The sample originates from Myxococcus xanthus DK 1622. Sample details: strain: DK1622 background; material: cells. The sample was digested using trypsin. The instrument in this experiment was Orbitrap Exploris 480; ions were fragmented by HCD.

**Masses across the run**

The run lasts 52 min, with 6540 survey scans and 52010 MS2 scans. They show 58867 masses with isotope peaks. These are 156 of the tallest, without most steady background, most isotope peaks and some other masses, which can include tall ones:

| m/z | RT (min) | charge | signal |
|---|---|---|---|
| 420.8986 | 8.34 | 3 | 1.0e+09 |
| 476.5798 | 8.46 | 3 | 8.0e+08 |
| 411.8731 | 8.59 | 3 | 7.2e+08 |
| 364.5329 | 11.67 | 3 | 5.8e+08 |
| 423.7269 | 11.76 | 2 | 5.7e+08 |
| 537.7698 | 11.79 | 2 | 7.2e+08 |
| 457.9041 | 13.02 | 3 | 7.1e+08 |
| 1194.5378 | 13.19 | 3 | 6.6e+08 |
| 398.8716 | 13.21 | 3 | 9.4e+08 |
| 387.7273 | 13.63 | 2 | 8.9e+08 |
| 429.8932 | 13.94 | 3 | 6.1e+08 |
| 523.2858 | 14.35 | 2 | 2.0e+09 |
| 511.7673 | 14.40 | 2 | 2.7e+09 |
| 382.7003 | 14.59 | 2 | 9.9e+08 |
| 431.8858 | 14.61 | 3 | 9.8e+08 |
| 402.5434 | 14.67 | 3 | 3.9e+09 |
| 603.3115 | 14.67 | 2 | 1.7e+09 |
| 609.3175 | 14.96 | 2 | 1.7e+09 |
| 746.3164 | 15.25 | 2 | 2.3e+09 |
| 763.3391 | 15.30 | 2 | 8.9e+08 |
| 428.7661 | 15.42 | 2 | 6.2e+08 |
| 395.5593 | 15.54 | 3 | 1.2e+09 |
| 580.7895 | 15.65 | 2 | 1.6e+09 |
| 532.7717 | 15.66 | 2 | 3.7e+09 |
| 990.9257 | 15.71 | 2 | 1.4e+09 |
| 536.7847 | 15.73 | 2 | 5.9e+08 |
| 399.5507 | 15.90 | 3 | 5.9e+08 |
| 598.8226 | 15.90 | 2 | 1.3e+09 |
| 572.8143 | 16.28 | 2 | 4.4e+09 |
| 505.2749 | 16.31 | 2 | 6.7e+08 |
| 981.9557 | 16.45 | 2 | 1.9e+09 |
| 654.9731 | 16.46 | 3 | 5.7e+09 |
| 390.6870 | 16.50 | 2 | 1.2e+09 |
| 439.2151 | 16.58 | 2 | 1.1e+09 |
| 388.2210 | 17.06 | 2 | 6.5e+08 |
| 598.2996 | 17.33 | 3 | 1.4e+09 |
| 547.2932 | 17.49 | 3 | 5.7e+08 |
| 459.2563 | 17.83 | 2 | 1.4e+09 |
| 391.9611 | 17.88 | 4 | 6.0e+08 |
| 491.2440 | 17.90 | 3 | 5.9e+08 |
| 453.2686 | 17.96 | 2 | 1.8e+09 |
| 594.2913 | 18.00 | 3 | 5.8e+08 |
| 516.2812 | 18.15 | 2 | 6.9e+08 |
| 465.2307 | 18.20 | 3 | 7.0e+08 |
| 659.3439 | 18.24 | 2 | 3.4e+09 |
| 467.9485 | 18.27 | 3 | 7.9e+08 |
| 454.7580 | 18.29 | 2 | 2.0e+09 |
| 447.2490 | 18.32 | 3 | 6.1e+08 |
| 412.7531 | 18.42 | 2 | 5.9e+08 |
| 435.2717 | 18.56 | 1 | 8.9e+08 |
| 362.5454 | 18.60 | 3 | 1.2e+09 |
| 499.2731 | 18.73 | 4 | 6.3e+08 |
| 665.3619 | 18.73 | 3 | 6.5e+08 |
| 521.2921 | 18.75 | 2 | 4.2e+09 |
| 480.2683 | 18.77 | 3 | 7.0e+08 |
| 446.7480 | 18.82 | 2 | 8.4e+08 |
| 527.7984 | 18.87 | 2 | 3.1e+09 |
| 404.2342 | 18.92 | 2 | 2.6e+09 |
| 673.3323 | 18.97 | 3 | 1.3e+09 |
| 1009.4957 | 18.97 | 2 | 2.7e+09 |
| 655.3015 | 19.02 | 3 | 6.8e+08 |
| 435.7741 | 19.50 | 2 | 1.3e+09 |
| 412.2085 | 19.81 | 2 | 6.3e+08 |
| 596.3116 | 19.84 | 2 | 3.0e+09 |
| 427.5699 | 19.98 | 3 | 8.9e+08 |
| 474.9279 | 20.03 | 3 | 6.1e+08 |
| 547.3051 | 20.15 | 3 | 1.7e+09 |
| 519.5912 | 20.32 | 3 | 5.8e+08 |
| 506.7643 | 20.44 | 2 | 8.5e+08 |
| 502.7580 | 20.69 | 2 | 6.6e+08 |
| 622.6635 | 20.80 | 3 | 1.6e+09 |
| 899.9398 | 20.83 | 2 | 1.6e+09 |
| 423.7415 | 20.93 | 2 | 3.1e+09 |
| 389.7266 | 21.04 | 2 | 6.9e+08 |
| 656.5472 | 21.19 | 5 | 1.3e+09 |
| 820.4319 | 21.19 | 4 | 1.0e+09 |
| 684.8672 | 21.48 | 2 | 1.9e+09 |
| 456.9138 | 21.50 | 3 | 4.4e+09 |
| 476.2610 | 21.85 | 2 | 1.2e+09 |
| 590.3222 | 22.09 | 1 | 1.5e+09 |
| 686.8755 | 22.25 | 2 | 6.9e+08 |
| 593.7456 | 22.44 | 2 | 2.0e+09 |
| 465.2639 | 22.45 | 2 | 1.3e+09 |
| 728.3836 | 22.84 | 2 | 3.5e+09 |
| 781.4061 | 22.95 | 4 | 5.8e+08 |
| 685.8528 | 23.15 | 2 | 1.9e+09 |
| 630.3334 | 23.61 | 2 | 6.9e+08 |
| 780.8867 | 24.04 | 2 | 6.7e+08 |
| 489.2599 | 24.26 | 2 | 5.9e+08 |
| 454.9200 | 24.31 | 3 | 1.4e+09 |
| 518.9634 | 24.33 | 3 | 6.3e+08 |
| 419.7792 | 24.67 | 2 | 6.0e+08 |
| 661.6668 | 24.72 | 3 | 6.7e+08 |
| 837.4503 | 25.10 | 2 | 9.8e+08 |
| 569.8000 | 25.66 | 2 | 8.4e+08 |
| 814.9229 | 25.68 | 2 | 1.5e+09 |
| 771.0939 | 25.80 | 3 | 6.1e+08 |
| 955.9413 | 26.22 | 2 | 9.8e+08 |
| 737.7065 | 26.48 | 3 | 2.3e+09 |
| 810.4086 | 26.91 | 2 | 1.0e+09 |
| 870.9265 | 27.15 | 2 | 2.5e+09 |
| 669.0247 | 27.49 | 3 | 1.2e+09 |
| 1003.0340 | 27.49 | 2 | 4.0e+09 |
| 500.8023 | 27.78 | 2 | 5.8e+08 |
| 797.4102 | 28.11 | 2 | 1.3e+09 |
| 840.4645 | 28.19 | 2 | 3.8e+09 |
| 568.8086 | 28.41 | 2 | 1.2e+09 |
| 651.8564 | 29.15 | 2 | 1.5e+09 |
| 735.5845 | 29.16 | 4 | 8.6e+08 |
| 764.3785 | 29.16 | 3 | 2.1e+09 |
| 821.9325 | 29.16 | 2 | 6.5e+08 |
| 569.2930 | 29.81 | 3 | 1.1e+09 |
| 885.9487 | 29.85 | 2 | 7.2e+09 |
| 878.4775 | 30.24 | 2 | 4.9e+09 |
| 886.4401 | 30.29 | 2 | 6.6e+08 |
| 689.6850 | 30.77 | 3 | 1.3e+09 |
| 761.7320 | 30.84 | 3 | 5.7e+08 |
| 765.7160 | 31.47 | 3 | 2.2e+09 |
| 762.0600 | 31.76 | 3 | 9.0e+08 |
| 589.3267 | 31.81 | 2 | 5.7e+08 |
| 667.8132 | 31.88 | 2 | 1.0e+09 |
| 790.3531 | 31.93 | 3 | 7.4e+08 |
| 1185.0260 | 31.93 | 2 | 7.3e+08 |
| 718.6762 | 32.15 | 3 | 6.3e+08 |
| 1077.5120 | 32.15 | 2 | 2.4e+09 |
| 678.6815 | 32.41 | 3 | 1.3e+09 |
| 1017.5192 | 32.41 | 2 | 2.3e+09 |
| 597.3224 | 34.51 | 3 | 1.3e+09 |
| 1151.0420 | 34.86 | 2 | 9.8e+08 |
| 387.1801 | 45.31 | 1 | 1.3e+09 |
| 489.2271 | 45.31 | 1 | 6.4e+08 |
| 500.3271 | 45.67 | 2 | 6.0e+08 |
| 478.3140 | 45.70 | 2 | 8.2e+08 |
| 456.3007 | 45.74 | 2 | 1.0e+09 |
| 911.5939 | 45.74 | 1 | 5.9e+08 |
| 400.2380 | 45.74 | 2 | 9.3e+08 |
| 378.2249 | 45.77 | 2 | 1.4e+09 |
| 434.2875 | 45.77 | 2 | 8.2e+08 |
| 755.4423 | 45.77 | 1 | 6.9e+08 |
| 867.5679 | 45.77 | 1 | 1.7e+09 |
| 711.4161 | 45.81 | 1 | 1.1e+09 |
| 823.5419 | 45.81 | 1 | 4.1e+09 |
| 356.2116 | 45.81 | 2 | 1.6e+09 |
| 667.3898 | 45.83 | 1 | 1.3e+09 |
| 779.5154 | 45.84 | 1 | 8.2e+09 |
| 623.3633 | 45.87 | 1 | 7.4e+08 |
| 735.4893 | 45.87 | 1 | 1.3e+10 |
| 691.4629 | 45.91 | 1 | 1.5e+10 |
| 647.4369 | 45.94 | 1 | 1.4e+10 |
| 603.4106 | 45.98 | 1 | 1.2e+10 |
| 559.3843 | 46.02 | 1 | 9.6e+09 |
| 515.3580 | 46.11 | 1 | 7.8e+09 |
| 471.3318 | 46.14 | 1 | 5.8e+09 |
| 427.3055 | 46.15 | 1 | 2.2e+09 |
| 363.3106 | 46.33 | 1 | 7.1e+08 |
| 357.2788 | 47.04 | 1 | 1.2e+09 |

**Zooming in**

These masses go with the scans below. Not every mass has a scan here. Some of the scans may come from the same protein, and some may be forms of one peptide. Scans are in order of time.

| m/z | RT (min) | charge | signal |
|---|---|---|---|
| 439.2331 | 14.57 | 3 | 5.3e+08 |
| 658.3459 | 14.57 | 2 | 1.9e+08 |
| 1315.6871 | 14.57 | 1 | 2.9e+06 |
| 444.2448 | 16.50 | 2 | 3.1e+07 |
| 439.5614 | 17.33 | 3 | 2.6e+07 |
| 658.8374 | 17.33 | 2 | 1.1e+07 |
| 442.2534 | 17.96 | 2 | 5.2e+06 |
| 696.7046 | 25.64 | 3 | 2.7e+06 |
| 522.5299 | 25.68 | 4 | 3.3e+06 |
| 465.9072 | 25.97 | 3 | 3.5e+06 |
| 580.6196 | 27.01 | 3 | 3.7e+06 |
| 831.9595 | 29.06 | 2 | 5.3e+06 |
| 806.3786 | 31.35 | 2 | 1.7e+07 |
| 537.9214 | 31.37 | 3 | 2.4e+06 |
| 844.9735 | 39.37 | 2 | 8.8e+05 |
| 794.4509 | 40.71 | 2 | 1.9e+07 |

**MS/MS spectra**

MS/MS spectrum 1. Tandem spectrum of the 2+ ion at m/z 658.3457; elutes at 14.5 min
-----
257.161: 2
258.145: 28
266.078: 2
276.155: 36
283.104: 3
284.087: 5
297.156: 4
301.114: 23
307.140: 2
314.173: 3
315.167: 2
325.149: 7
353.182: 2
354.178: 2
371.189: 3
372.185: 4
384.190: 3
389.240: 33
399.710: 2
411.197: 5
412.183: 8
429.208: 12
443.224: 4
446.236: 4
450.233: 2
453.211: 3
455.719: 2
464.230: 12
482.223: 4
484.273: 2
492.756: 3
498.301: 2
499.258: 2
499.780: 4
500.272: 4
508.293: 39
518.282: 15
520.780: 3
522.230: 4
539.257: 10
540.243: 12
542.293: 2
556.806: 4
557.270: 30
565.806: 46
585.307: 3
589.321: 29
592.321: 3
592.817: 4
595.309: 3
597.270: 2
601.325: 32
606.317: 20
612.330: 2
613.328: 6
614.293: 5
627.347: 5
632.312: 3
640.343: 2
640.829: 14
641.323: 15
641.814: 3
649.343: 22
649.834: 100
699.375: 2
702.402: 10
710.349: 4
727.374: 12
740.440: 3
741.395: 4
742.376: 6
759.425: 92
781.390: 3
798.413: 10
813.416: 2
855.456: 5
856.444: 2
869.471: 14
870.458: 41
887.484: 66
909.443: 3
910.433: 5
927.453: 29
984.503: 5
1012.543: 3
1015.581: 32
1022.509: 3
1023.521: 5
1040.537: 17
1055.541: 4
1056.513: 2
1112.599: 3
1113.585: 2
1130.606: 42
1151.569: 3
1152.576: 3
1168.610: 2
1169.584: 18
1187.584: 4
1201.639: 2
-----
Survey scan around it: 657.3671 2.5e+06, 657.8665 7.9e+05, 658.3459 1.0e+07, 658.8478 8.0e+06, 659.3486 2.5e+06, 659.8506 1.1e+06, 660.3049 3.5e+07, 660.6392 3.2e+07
Top hit: NADKQGLAELEK 99%
Explained peaks: internal KQ = 257.161 | y2-H2O = 258.145 | y2 = 276.155 | b3-H2O = 283.104 | b3-NH3 = 284.087 | b3 = 301.114 | internal LAE = 314.173 | internal ADK = 315.167 | internal DKQ = 372.185 | y3 = 389.240 | b8++ = 399.710 | b4-H2O = 411.197 | b4-NH3 = 412.183 | b4 = 429.208 | internal ADKQ = 443.224 | b9-NH3++ = 455.719 | b9++ = 464.230 | y9-NH3++ = 499.780 | y4-H2O = 500.272 | y9++ = 508.293 | y4 = 518.282 | b5-H2O = 539.257 | b5-NH3 = 540.243 | y10-H2O++ = 556.806 | b5 = 557.270 | y10++ = 565.806 | y5 = 589.321 | y11-H2O++ = 592.321 | y11-NH3++ = 592.817 | y11++ = 601.325 | b6 = 614.293 | precursor-H2O++ = 649.343 | precursor-NH3++ = 649.834 | a7 = 699.375 | y6 = 702.402 | b7-NH3 = 710.349 | b7 = 727.374 | y7 = 759.425 | b8-NH3 = 781.390 | b8 = 798.413 | y8-H2O = 869.471 | y8-NH3 = 870.458 | y8 = 887.484 | b9-H2O = 909.443 | b9-NH3 = 910.433 | b9 = 927.453 | a10 = 1012.543 | y9 = 1015.581 | b10 = 1040.537 | y10-H2O = 1112.599 | y10-NH3 = 1113.585 | y10 = 1130.606 | b11-H2O = 1151.569 | b11-H2O M+1 = 1152.576 | b11 = 1169.584 | y11 = 1201.639

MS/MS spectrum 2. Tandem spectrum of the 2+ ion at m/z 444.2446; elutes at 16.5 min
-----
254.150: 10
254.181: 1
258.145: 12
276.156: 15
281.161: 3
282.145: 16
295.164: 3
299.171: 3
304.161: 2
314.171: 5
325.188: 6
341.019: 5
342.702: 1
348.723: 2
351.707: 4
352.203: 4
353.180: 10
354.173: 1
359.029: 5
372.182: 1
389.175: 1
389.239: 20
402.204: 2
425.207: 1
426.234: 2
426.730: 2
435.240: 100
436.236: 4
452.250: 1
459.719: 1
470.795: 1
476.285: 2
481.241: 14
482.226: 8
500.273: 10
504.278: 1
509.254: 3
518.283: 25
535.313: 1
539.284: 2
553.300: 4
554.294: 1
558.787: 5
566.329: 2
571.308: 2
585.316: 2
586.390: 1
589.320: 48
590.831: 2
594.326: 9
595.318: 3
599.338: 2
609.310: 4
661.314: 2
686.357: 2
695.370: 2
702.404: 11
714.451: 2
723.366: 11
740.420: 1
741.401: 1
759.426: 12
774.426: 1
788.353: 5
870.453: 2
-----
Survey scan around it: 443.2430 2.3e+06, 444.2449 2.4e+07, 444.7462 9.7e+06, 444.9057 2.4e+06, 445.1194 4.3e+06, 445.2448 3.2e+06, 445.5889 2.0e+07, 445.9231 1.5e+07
Relative to scan 1, this peptide measures about 428.20 Da lighter. The peaks in common include that scan's y2, y3, y4, y5, y6 and y7. Shifted by that mass, divided by the ion's charge: that scan's b7 to 299.171 (b3 here), y10++ to 351.707 (y6++ here).
Top hit: QGLAELEK 99%
Explained peaks: y2-H2O = 258.145 | y2 = 276.156 | b3-H2O = 281.161 | b3-NH3 = 282.145 | y5++ = 295.164 | b3 = 299.171 | internal LAE = 314.171 | y6-H2O++ = 342.702 | y6++ = 351.707 | b4-NH3 = 353.180 | y3 = 389.239 | precursor-H2O++ = 435.240 | b5-H2O = 481.241 | b5-NH3 = 482.226 | y4-H2O = 500.273 | y4 = 518.283 | y5-H2O = 571.308 | y5 = 589.320 | b6-H2O = 594.326 | y6 = 702.404 | b7-H2O = 723.366 | y7 = 759.426

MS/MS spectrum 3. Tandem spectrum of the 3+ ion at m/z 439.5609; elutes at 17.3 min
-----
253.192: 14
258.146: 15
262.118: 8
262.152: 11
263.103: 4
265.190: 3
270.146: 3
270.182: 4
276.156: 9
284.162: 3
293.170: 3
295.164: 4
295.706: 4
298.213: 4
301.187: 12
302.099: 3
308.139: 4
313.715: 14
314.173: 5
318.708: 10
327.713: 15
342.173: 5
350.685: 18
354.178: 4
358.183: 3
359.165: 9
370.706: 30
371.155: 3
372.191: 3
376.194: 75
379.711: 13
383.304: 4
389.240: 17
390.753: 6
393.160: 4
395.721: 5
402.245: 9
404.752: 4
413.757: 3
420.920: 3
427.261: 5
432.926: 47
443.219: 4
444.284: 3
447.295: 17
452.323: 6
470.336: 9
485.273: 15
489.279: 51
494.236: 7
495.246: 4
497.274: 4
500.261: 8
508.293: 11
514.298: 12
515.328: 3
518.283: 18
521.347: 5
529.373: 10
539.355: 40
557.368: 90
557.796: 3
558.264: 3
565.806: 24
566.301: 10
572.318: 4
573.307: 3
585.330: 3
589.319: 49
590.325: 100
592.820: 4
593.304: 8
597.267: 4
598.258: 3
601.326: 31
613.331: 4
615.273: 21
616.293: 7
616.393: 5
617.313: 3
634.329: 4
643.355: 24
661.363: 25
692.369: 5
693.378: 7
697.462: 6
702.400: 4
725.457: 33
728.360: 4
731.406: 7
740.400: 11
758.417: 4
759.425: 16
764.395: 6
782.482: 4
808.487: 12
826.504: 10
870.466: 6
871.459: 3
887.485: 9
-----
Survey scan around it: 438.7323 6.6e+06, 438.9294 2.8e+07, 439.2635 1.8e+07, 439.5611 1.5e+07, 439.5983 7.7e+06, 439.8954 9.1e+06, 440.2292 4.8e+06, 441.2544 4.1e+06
Compared with scan 1, the neutral mass is about 0.98 Da heavier. Shared peaks include that scan's y4, y5, y6, y7, y8, y9++, y10++ and y11++. Shifted by that mass: that scan's b3 to 302.099, b6 to 615.273, b7 to 728.360.
Top hit: N[Deamidated]ADKQGLAELEK 99%
Explained peaks: y2-H2O = 258.146 | y2 = 276.156 | y5++ = 295.164 | b3 = 302.099 | b6++ = 308.139 | internal LAE = 314.173 | internal DKQ = 372.191 | y3 = 389.240 | y9++ = 508.293 | y4 = 518.283 | y10++ = 565.806 | y5 = 589.319 | b6-H2O = 597.267 | y11++ = 601.326 | b6 = 615.273 | y6 = 702.400 | b7 = 728.360 | y7 = 759.425 | y8 = 887.485

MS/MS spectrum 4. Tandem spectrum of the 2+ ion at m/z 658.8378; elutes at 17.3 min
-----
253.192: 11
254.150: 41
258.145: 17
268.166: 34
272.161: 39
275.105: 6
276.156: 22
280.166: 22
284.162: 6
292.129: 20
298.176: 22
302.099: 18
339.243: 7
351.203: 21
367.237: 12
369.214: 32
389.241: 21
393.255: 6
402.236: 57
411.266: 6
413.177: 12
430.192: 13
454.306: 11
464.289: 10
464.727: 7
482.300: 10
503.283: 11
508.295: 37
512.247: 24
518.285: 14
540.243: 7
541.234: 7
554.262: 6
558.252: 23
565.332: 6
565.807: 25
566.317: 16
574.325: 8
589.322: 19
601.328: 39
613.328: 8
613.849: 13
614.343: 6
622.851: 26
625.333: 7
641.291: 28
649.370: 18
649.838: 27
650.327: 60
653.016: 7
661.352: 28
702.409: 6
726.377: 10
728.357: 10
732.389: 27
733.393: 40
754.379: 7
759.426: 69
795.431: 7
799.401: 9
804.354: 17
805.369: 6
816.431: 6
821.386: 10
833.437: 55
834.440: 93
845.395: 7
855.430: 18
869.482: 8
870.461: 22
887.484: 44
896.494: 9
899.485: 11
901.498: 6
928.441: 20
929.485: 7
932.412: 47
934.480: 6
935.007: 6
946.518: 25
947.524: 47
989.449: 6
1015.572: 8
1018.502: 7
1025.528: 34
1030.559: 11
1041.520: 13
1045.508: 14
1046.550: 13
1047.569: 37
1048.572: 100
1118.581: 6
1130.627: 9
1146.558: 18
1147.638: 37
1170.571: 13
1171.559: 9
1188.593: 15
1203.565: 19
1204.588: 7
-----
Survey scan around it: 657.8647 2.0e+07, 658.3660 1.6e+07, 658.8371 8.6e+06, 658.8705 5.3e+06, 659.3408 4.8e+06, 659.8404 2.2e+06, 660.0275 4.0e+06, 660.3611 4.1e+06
Same neutral mass as scan 3, at another charge and at about the same time. The peaks in common include that scan's y4, y5, y6, y7, y8, y9++, y10++ and y11++.
Top hit: N[Deamidated]ADKQGLAELEK 99%
Explained peaks: y2-H2O = 258.145 | y2 = 276.156 | b3 = 302.099 | y3 = 389.241 | b4 = 430.192 | b9++ = 464.727 | y9++ = 508.295 | y4 = 518.285 | b5-H2O = 540.243 | b5-NH3 = 541.234 | b5 = 558.252 | y10++ = 565.807 | y5 = 589.322 | y11++ = 601.328 | precursor-H2O++ = 649.838 | precursor-NH3++ = 650.327 | y6 = 702.409 | b7 = 728.357 | y7 = 759.426 | b8 = 799.401 | y8-H2O = 869.482 | y8-NH3 = 870.461 | y8 = 887.484 | b9 = 928.441 | y9 = 1015.572 | b10 = 1041.520 | y10 = 1130.627 | b11 = 1170.571

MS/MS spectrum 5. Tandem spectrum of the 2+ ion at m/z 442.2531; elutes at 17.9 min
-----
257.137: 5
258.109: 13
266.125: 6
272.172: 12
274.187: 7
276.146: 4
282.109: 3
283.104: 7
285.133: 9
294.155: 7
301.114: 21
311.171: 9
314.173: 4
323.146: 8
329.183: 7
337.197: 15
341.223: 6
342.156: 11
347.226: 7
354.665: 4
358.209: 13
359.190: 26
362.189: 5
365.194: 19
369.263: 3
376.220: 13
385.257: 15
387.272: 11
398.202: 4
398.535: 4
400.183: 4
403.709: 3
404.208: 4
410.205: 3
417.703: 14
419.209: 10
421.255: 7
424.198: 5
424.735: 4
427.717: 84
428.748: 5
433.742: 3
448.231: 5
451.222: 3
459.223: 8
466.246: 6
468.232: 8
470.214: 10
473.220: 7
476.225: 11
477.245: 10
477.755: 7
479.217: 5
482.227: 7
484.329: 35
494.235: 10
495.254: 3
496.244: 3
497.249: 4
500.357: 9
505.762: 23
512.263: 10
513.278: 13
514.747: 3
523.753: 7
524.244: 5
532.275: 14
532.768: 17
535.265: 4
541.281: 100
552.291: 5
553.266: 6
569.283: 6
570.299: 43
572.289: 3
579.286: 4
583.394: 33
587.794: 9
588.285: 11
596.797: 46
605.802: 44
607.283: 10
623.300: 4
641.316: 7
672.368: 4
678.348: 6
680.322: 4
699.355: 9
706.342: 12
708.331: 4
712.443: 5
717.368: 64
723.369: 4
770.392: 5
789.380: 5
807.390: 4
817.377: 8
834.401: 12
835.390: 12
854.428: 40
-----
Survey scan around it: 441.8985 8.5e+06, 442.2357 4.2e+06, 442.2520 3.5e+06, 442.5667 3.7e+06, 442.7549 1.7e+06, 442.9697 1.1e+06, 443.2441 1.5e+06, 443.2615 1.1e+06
Top hit: DGQVVIRP 45% / something unlisted 55%
Explained peaks: y2 = 272.172 | b3-H2O = 283.104 | b3 = 301.114 | y3 = 385.257 | b4 = 400.183 | precursor-NH3++ = 433.742 | b5-NH3 = 482.227 | y4 = 484.329 | y5 = 583.394

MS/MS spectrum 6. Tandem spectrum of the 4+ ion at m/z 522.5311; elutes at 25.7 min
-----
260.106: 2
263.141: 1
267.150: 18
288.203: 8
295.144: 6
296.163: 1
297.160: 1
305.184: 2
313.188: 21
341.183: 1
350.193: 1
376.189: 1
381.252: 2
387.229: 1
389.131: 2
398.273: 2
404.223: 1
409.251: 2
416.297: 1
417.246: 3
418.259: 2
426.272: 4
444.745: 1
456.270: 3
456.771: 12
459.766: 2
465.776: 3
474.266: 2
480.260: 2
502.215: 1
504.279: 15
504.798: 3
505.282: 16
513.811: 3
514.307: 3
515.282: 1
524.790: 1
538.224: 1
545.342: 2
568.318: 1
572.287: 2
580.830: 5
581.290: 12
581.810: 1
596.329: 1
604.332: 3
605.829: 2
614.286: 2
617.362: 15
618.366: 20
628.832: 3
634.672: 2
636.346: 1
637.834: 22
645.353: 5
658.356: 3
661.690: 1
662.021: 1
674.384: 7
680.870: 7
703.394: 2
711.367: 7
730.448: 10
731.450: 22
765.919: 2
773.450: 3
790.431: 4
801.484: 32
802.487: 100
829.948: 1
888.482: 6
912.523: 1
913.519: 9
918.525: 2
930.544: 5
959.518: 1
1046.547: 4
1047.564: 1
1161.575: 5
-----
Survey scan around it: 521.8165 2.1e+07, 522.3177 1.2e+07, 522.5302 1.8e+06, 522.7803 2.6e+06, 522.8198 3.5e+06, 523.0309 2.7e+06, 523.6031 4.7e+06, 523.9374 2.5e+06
Top hit: NADKQGLAELEKSVGELGTK 90%
Explained peaks: y3 = 305.184 | y4 = 418.259 | y9++ = 459.766 | y10-H2O++ = 515.282 | y11++ = 580.830 | y17+++ = 596.329 | y6 = 604.332 | b6 = 614.286 | y18+++ = 634.672 | y12-H2O++ = 636.346 | y12++ = 645.353 | y19+++ = 658.356 | y13++ = 680.870 | y7 = 703.394 | y15++ = 765.919 | y8 = 790.431 | y16++ = 829.948 | y9 = 918.525 | y10 = 1047.564
Probable co-eluting peptide: LQALISEIR/2 at m/z 521.82, with y2 = 288.203 | b3 = 313.188 | y3 = 417.246 | b4 = 426.272 | y4 = 504.279 | y5 = 617.362 | y6 = 730.448 | y7 = 801.484

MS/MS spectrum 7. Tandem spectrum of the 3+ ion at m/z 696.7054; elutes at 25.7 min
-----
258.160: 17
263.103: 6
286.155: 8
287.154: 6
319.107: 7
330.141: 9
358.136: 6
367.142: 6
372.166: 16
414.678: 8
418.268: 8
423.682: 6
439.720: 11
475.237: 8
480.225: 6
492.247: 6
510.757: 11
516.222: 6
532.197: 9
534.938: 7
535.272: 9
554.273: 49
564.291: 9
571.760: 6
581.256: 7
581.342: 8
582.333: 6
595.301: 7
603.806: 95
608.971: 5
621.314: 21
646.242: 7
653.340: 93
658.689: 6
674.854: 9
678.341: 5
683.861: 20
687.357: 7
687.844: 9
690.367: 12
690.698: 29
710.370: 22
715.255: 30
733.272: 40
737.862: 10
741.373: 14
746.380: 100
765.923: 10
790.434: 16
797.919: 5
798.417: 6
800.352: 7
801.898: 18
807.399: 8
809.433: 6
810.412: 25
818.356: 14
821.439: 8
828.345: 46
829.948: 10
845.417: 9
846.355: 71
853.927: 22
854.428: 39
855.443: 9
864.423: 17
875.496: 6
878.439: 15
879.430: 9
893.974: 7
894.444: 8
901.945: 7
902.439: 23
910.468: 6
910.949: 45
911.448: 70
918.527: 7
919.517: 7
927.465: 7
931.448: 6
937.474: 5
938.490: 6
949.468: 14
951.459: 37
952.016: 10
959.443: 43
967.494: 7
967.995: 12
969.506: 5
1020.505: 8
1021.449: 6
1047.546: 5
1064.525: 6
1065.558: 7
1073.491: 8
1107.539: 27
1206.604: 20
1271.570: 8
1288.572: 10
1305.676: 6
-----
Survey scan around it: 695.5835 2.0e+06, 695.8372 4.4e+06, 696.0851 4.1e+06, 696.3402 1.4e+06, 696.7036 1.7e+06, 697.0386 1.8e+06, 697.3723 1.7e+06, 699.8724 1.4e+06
Top hit: NADKQGLAELEKSVGELGTK picked at isotope +1 55% / something unlisted 45%
Explained peaks: y4 = 418.268 | b13-H2O++ = 683.861 | precursor-H2O+++ = 690.367 | precursor-NH3+++ = 690.698 | y15++ = 765.923 | y8 = 790.434 | b8 = 798.417 | y16-NH3++ = 821.439 | y16++ = 829.948 | y9 = 918.527 | b9 = 927.465

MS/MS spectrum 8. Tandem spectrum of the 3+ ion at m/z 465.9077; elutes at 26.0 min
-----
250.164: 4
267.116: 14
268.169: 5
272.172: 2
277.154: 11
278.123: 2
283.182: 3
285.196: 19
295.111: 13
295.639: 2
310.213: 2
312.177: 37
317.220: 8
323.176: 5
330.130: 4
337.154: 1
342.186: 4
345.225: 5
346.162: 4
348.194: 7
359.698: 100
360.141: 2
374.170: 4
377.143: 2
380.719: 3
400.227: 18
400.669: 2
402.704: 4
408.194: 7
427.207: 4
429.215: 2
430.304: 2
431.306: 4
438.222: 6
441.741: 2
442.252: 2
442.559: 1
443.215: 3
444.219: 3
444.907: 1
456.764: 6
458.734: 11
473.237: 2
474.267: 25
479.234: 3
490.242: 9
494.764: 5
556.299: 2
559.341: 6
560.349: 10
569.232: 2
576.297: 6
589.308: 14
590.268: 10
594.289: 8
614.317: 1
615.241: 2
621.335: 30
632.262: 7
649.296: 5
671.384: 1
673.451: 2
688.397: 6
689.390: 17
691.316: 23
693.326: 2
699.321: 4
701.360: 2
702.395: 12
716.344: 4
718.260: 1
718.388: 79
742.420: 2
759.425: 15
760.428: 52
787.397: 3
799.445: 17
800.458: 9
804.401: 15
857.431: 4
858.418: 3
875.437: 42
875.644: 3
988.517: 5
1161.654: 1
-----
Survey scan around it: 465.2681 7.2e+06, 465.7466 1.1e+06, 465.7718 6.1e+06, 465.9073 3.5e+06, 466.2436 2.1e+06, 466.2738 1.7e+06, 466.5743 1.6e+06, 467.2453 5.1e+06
Top hit: IMYIALTYDHR 99%
Explained peaks: y4++ = 295.639 | y2 = 312.177 | y5-H2O++ = 337.154 | y5++ = 346.162 | internal YIA = 348.194 | y6++ = 402.704 | b3 = 408.194 | y3 = 427.207 | y7-H2O++ = 429.215 | y7++ = 438.222 | internal MYIA = 479.234 | y8++ = 494.764 | y9++ = 576.297 | y4 = 590.268 | y5 = 691.316 | y6 = 804.401 | y7-H2O = 857.431 | y7-NH3 = 858.418 | y7 = 875.437 | y8 = 988.517

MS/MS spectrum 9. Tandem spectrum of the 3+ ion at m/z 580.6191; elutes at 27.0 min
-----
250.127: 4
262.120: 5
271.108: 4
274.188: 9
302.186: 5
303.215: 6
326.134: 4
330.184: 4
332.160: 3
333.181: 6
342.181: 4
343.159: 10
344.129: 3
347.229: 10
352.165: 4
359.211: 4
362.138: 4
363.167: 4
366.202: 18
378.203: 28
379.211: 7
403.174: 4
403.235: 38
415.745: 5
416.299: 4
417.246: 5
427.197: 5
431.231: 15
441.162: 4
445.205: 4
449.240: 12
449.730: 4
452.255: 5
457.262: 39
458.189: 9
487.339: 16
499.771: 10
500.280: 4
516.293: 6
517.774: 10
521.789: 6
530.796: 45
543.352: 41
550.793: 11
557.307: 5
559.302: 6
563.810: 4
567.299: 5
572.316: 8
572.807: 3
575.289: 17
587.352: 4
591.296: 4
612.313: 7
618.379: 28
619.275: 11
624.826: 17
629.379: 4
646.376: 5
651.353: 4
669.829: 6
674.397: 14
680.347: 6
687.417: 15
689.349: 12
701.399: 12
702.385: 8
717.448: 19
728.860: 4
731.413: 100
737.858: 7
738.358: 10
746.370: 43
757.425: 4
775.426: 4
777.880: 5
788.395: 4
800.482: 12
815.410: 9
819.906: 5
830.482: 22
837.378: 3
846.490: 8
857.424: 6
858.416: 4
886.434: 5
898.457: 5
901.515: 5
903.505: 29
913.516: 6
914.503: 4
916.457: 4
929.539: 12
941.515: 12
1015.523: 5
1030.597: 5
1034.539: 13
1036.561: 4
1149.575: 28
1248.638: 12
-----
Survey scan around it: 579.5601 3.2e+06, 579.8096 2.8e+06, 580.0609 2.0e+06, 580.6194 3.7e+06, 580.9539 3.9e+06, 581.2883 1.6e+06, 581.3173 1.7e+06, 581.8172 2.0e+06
Top hit: TFNEVDMGEVMALRK 99%
Explained peaks: y2 = 303.215 | internal NEV = 343.159 | b3 = 363.167 | y3 = 416.299 | y8++ = 452.255 | internal NEVD = 458.189 | y4 = 487.339 | y9++ = 517.774 | y10++ = 575.289 | y5 = 618.379 | y11++ = 624.826 | y12-H2O++ = 680.347 | y12++ = 689.349 | y6 = 717.448 | y13-NH3++ = 737.858 | y13-NH3++ M+1 = 738.358 | y13++ = 746.370 | y14++ = 819.906 | y7 = 846.490 | y8 = 903.505 | y9 = 1034.539 | y10 = 1149.575 | y11 = 1248.638

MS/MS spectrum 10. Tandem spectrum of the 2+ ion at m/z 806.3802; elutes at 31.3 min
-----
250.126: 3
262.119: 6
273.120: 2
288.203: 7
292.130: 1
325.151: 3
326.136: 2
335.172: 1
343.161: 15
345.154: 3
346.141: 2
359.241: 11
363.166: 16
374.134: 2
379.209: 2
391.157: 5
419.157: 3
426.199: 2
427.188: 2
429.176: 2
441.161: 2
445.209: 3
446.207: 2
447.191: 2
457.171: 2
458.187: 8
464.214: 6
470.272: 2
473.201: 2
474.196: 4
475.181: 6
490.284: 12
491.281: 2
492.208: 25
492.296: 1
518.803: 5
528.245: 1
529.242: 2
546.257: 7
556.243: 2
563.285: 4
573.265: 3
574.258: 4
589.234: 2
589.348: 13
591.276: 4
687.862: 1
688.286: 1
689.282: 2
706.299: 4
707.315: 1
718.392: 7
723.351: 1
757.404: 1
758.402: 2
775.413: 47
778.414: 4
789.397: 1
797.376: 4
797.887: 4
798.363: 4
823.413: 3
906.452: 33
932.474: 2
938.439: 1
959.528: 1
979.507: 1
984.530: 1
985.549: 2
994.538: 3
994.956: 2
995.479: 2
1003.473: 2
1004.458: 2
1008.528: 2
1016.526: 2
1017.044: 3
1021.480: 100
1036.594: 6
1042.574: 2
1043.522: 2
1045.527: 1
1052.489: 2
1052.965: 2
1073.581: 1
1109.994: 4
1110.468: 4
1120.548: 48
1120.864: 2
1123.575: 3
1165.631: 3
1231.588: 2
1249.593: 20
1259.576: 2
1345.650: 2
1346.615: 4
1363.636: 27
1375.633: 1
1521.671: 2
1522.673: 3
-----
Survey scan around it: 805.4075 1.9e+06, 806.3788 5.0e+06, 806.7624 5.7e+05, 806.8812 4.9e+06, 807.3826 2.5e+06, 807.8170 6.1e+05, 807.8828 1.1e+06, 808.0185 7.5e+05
Compared with scan 9, the neutral mass is about 128.09 Da lighter. Recurring here: that scan's b3. Moved by the same mass: scan 9's y3 to 288.203 (y2 here), y4 to 359.241 (y3 here), y5 to 490.284 (y4 here), y6 to 589.348 (y5 here), y7 to 718.392 (y6 here).
Top hit: TFNEVDMGEVMALR 99%
Explained peaks: internal FN = 262.119 | y2 = 288.203 | internal NEV-H2O = 325.151 | a3 = 335.172 | internal NEV = 343.161 | b3-H2O = 345.154 | b3-NH3 = 346.141 | y3 = 359.241 | b3 = 363.166 | y7-H2O++ = 379.209 | internal NEVD = 458.187 | a4 = 464.214 | b4-H2O = 474.196 | b4-NH3 = 475.181 | y4 = 490.284 | b4 = 492.208 | a5 = 563.285 | b5-H2O = 573.265 | y5 = 589.348 | b5 = 591.276 | b6-NH3 = 689.282 | b6 = 706.299 | y6 = 718.392 | y7-H2O = 757.404 | y7 = 775.413 | precursor-H2O++ = 797.376 | y8 = 906.452 | y9-H2O = 1003.473 | y9-NH3 = 1004.458 | y9 = 1021.480 | y10 = 1120.548 | y11-H2O = 1231.588 | y11 = 1249.593 | y12-NH3 = 1346.615 | y12 = 1363.636

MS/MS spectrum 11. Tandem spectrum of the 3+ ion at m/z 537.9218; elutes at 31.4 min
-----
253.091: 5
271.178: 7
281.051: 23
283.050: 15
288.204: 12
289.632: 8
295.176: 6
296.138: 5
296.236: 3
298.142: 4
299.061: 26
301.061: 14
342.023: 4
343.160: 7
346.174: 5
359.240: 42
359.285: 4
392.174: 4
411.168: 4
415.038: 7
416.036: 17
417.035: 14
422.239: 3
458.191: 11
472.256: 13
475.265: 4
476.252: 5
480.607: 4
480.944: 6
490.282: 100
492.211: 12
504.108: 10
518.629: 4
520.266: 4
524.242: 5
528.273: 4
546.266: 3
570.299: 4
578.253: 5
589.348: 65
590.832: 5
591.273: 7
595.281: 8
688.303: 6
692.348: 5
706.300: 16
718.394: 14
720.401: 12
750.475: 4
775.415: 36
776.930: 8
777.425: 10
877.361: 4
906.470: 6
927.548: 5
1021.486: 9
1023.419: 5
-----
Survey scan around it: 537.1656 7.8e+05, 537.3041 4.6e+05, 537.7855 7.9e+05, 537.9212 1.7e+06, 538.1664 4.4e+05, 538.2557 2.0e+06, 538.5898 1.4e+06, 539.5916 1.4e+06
Same neutral mass as scan 10, in a different charge state and at about the same time. The peaks in common include that scan's y2, y3, y4, y5, y6, y7, y8 and y9.
Top hit: TFNEVDMGEVMALR 99%
Explained peaks: y2-NH3 = 271.178 | y2 = 288.204 | y5++ = 295.176 | internal NEV = 343.160 | y3 = 359.240 | internal NEVD = 458.191 | y4 = 490.282 | b4 = 492.211 | y5 = 589.348 | b5 = 591.273 | b6-H2O = 688.303 | b6 = 706.300 | y6 = 718.394 | y7 = 775.415 | y8 = 906.470 | y9 = 1021.486 | b9 = 1023.419

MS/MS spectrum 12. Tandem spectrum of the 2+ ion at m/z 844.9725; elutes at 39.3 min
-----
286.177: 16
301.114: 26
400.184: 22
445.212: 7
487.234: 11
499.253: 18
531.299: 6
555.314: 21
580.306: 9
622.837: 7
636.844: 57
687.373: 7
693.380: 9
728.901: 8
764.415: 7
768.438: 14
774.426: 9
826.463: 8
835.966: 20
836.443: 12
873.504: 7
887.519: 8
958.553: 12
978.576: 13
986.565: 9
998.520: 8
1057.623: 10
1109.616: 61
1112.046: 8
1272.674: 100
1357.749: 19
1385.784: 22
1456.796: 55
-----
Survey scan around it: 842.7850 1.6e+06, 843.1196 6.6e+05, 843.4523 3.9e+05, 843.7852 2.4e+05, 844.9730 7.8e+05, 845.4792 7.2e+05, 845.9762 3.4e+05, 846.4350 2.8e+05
Top hit: DGQVVIRPIMYIALT 99%
Explained peaks: y3-H2O = 286.177 | b3 = 301.114 | b4 = 400.184 | b5 = 499.253 | b10++ = 555.314 | b11++ = 636.844 | b12++ = 693.380 | b13++ = 728.901 | b7 = 768.438 | precursor-H2O++ = 835.966 | b9 = 978.576 | b10 = 1109.616 | b11 = 1272.674 | b13 = 1456.796

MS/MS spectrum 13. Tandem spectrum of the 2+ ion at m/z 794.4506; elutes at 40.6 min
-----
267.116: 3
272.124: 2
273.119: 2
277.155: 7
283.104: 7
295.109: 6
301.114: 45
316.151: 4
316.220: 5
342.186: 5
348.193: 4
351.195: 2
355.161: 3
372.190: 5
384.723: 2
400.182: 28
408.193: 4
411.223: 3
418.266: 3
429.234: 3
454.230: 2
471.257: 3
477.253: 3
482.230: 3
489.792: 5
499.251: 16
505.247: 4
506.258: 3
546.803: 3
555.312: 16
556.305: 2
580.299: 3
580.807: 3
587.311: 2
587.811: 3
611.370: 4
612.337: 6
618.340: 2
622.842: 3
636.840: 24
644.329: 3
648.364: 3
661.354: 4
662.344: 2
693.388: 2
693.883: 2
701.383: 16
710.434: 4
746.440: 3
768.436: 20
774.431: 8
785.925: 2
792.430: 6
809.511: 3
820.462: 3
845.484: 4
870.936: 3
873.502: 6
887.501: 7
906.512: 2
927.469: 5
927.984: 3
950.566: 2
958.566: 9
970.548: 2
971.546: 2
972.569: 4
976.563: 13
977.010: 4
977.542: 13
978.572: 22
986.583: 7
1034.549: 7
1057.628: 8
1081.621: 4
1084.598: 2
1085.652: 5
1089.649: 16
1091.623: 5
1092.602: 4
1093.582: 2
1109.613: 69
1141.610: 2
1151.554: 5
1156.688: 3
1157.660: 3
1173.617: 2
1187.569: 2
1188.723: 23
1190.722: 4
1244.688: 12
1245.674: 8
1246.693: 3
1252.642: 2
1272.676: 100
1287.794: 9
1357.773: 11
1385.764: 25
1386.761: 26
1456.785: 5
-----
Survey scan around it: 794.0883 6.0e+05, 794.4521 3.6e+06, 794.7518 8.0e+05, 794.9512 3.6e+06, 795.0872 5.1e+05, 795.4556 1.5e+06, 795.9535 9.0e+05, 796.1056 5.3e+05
Compared with scan 12, this peptide measures about 101.04 Da lighter. The peaks in common include scan 12's b7, b9, b10, b10++, b11, b11++, b12++ and b13.
Top hit: DGQVVIRPIMYIAL 99%
Explained peaks: internal MY-CO = 267.116 | a3 = 273.119 | internal YI = 277.155 | b3-H2O = 283.104 | internal MY = 295.109 | b3 = 301.114 | y3 = 316.220 | internal PIM = 342.186 | internal YIA = 348.193 | a4 = 372.190 | b7++ = 384.723 | b4 = 400.182 | internal IMY = 408.193 | a5 = 471.257 | b5-NH3 = 482.230 | b9++ = 489.792 | b5 = 499.251 | internal PIMY = 505.247 | b10-NH3++ = 546.803 | b10++ = 555.312 | b6 = 612.337 | b11++ = 636.840 | b12++ = 693.388 | b7 = 768.436 | y7 = 820.462 | y8 = 976.563 | b9 = 978.572 | a10 = 1081.621 | y9 = 1089.649 | b10 = 1109.613 | y10 = 1188.723 | a11 = 1244.688 | b11 = 1272.676 | y11 = 1287.794 | a12 = 1357.773 | b12 = 1385.764 | b12 M+1 = 1386.761 | b13 = 1456.785

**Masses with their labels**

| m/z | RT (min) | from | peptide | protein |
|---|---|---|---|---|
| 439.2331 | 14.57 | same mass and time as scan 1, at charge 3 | NADKQGLAELEK | sucB |
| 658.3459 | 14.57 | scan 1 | NADKQGLAELEK | sucB |
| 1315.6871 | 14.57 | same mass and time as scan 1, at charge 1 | NADKQGLAELEK | sucB |
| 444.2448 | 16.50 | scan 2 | QGLAELEK | sucB |
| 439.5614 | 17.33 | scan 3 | N[Deamidated]ADKQGLAELEK | sucB |
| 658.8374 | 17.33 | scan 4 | N[Deamidated]ADKQGLAELEK | sucB |
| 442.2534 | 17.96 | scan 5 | DGQVVIRP (only a guess) | sucB, if the peptide is right |
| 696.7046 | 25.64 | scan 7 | NADKQGLAELEKSVGELGTK picked at isotope +1 (uncertain) | sucB, if the peptide is right |
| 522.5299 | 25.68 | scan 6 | NADKQGLAELEKSVGELGTK | sucB |
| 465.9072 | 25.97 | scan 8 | IMYIALTYDHR | sucB |
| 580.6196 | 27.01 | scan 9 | TFNEVDMGEVMALRK | sucB |
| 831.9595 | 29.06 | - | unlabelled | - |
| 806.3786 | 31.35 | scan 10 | TFNEVDMGEVMALR | sucB |
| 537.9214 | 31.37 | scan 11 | TFNEVDMGEVMALR | sucB |
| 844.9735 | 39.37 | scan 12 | DGQVVIRPIMYIALT | sucB |
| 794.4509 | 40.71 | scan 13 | DGQVVIRPIMYIAL | sucB |

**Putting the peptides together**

- Scans 1, 2, 3, 4, 6, 8, 9, 10, 11, 12 and 13: 8 peptides of Dihydrolipoyllysine-residue succinyltransferase component of 2-oxoglutarate dehydrogenase complex (sucB, Q1CZK2). These scans cover residues 197-211, 279-298 and 352-370 of its 398 residues. Scans 5 and 7 may belong here too.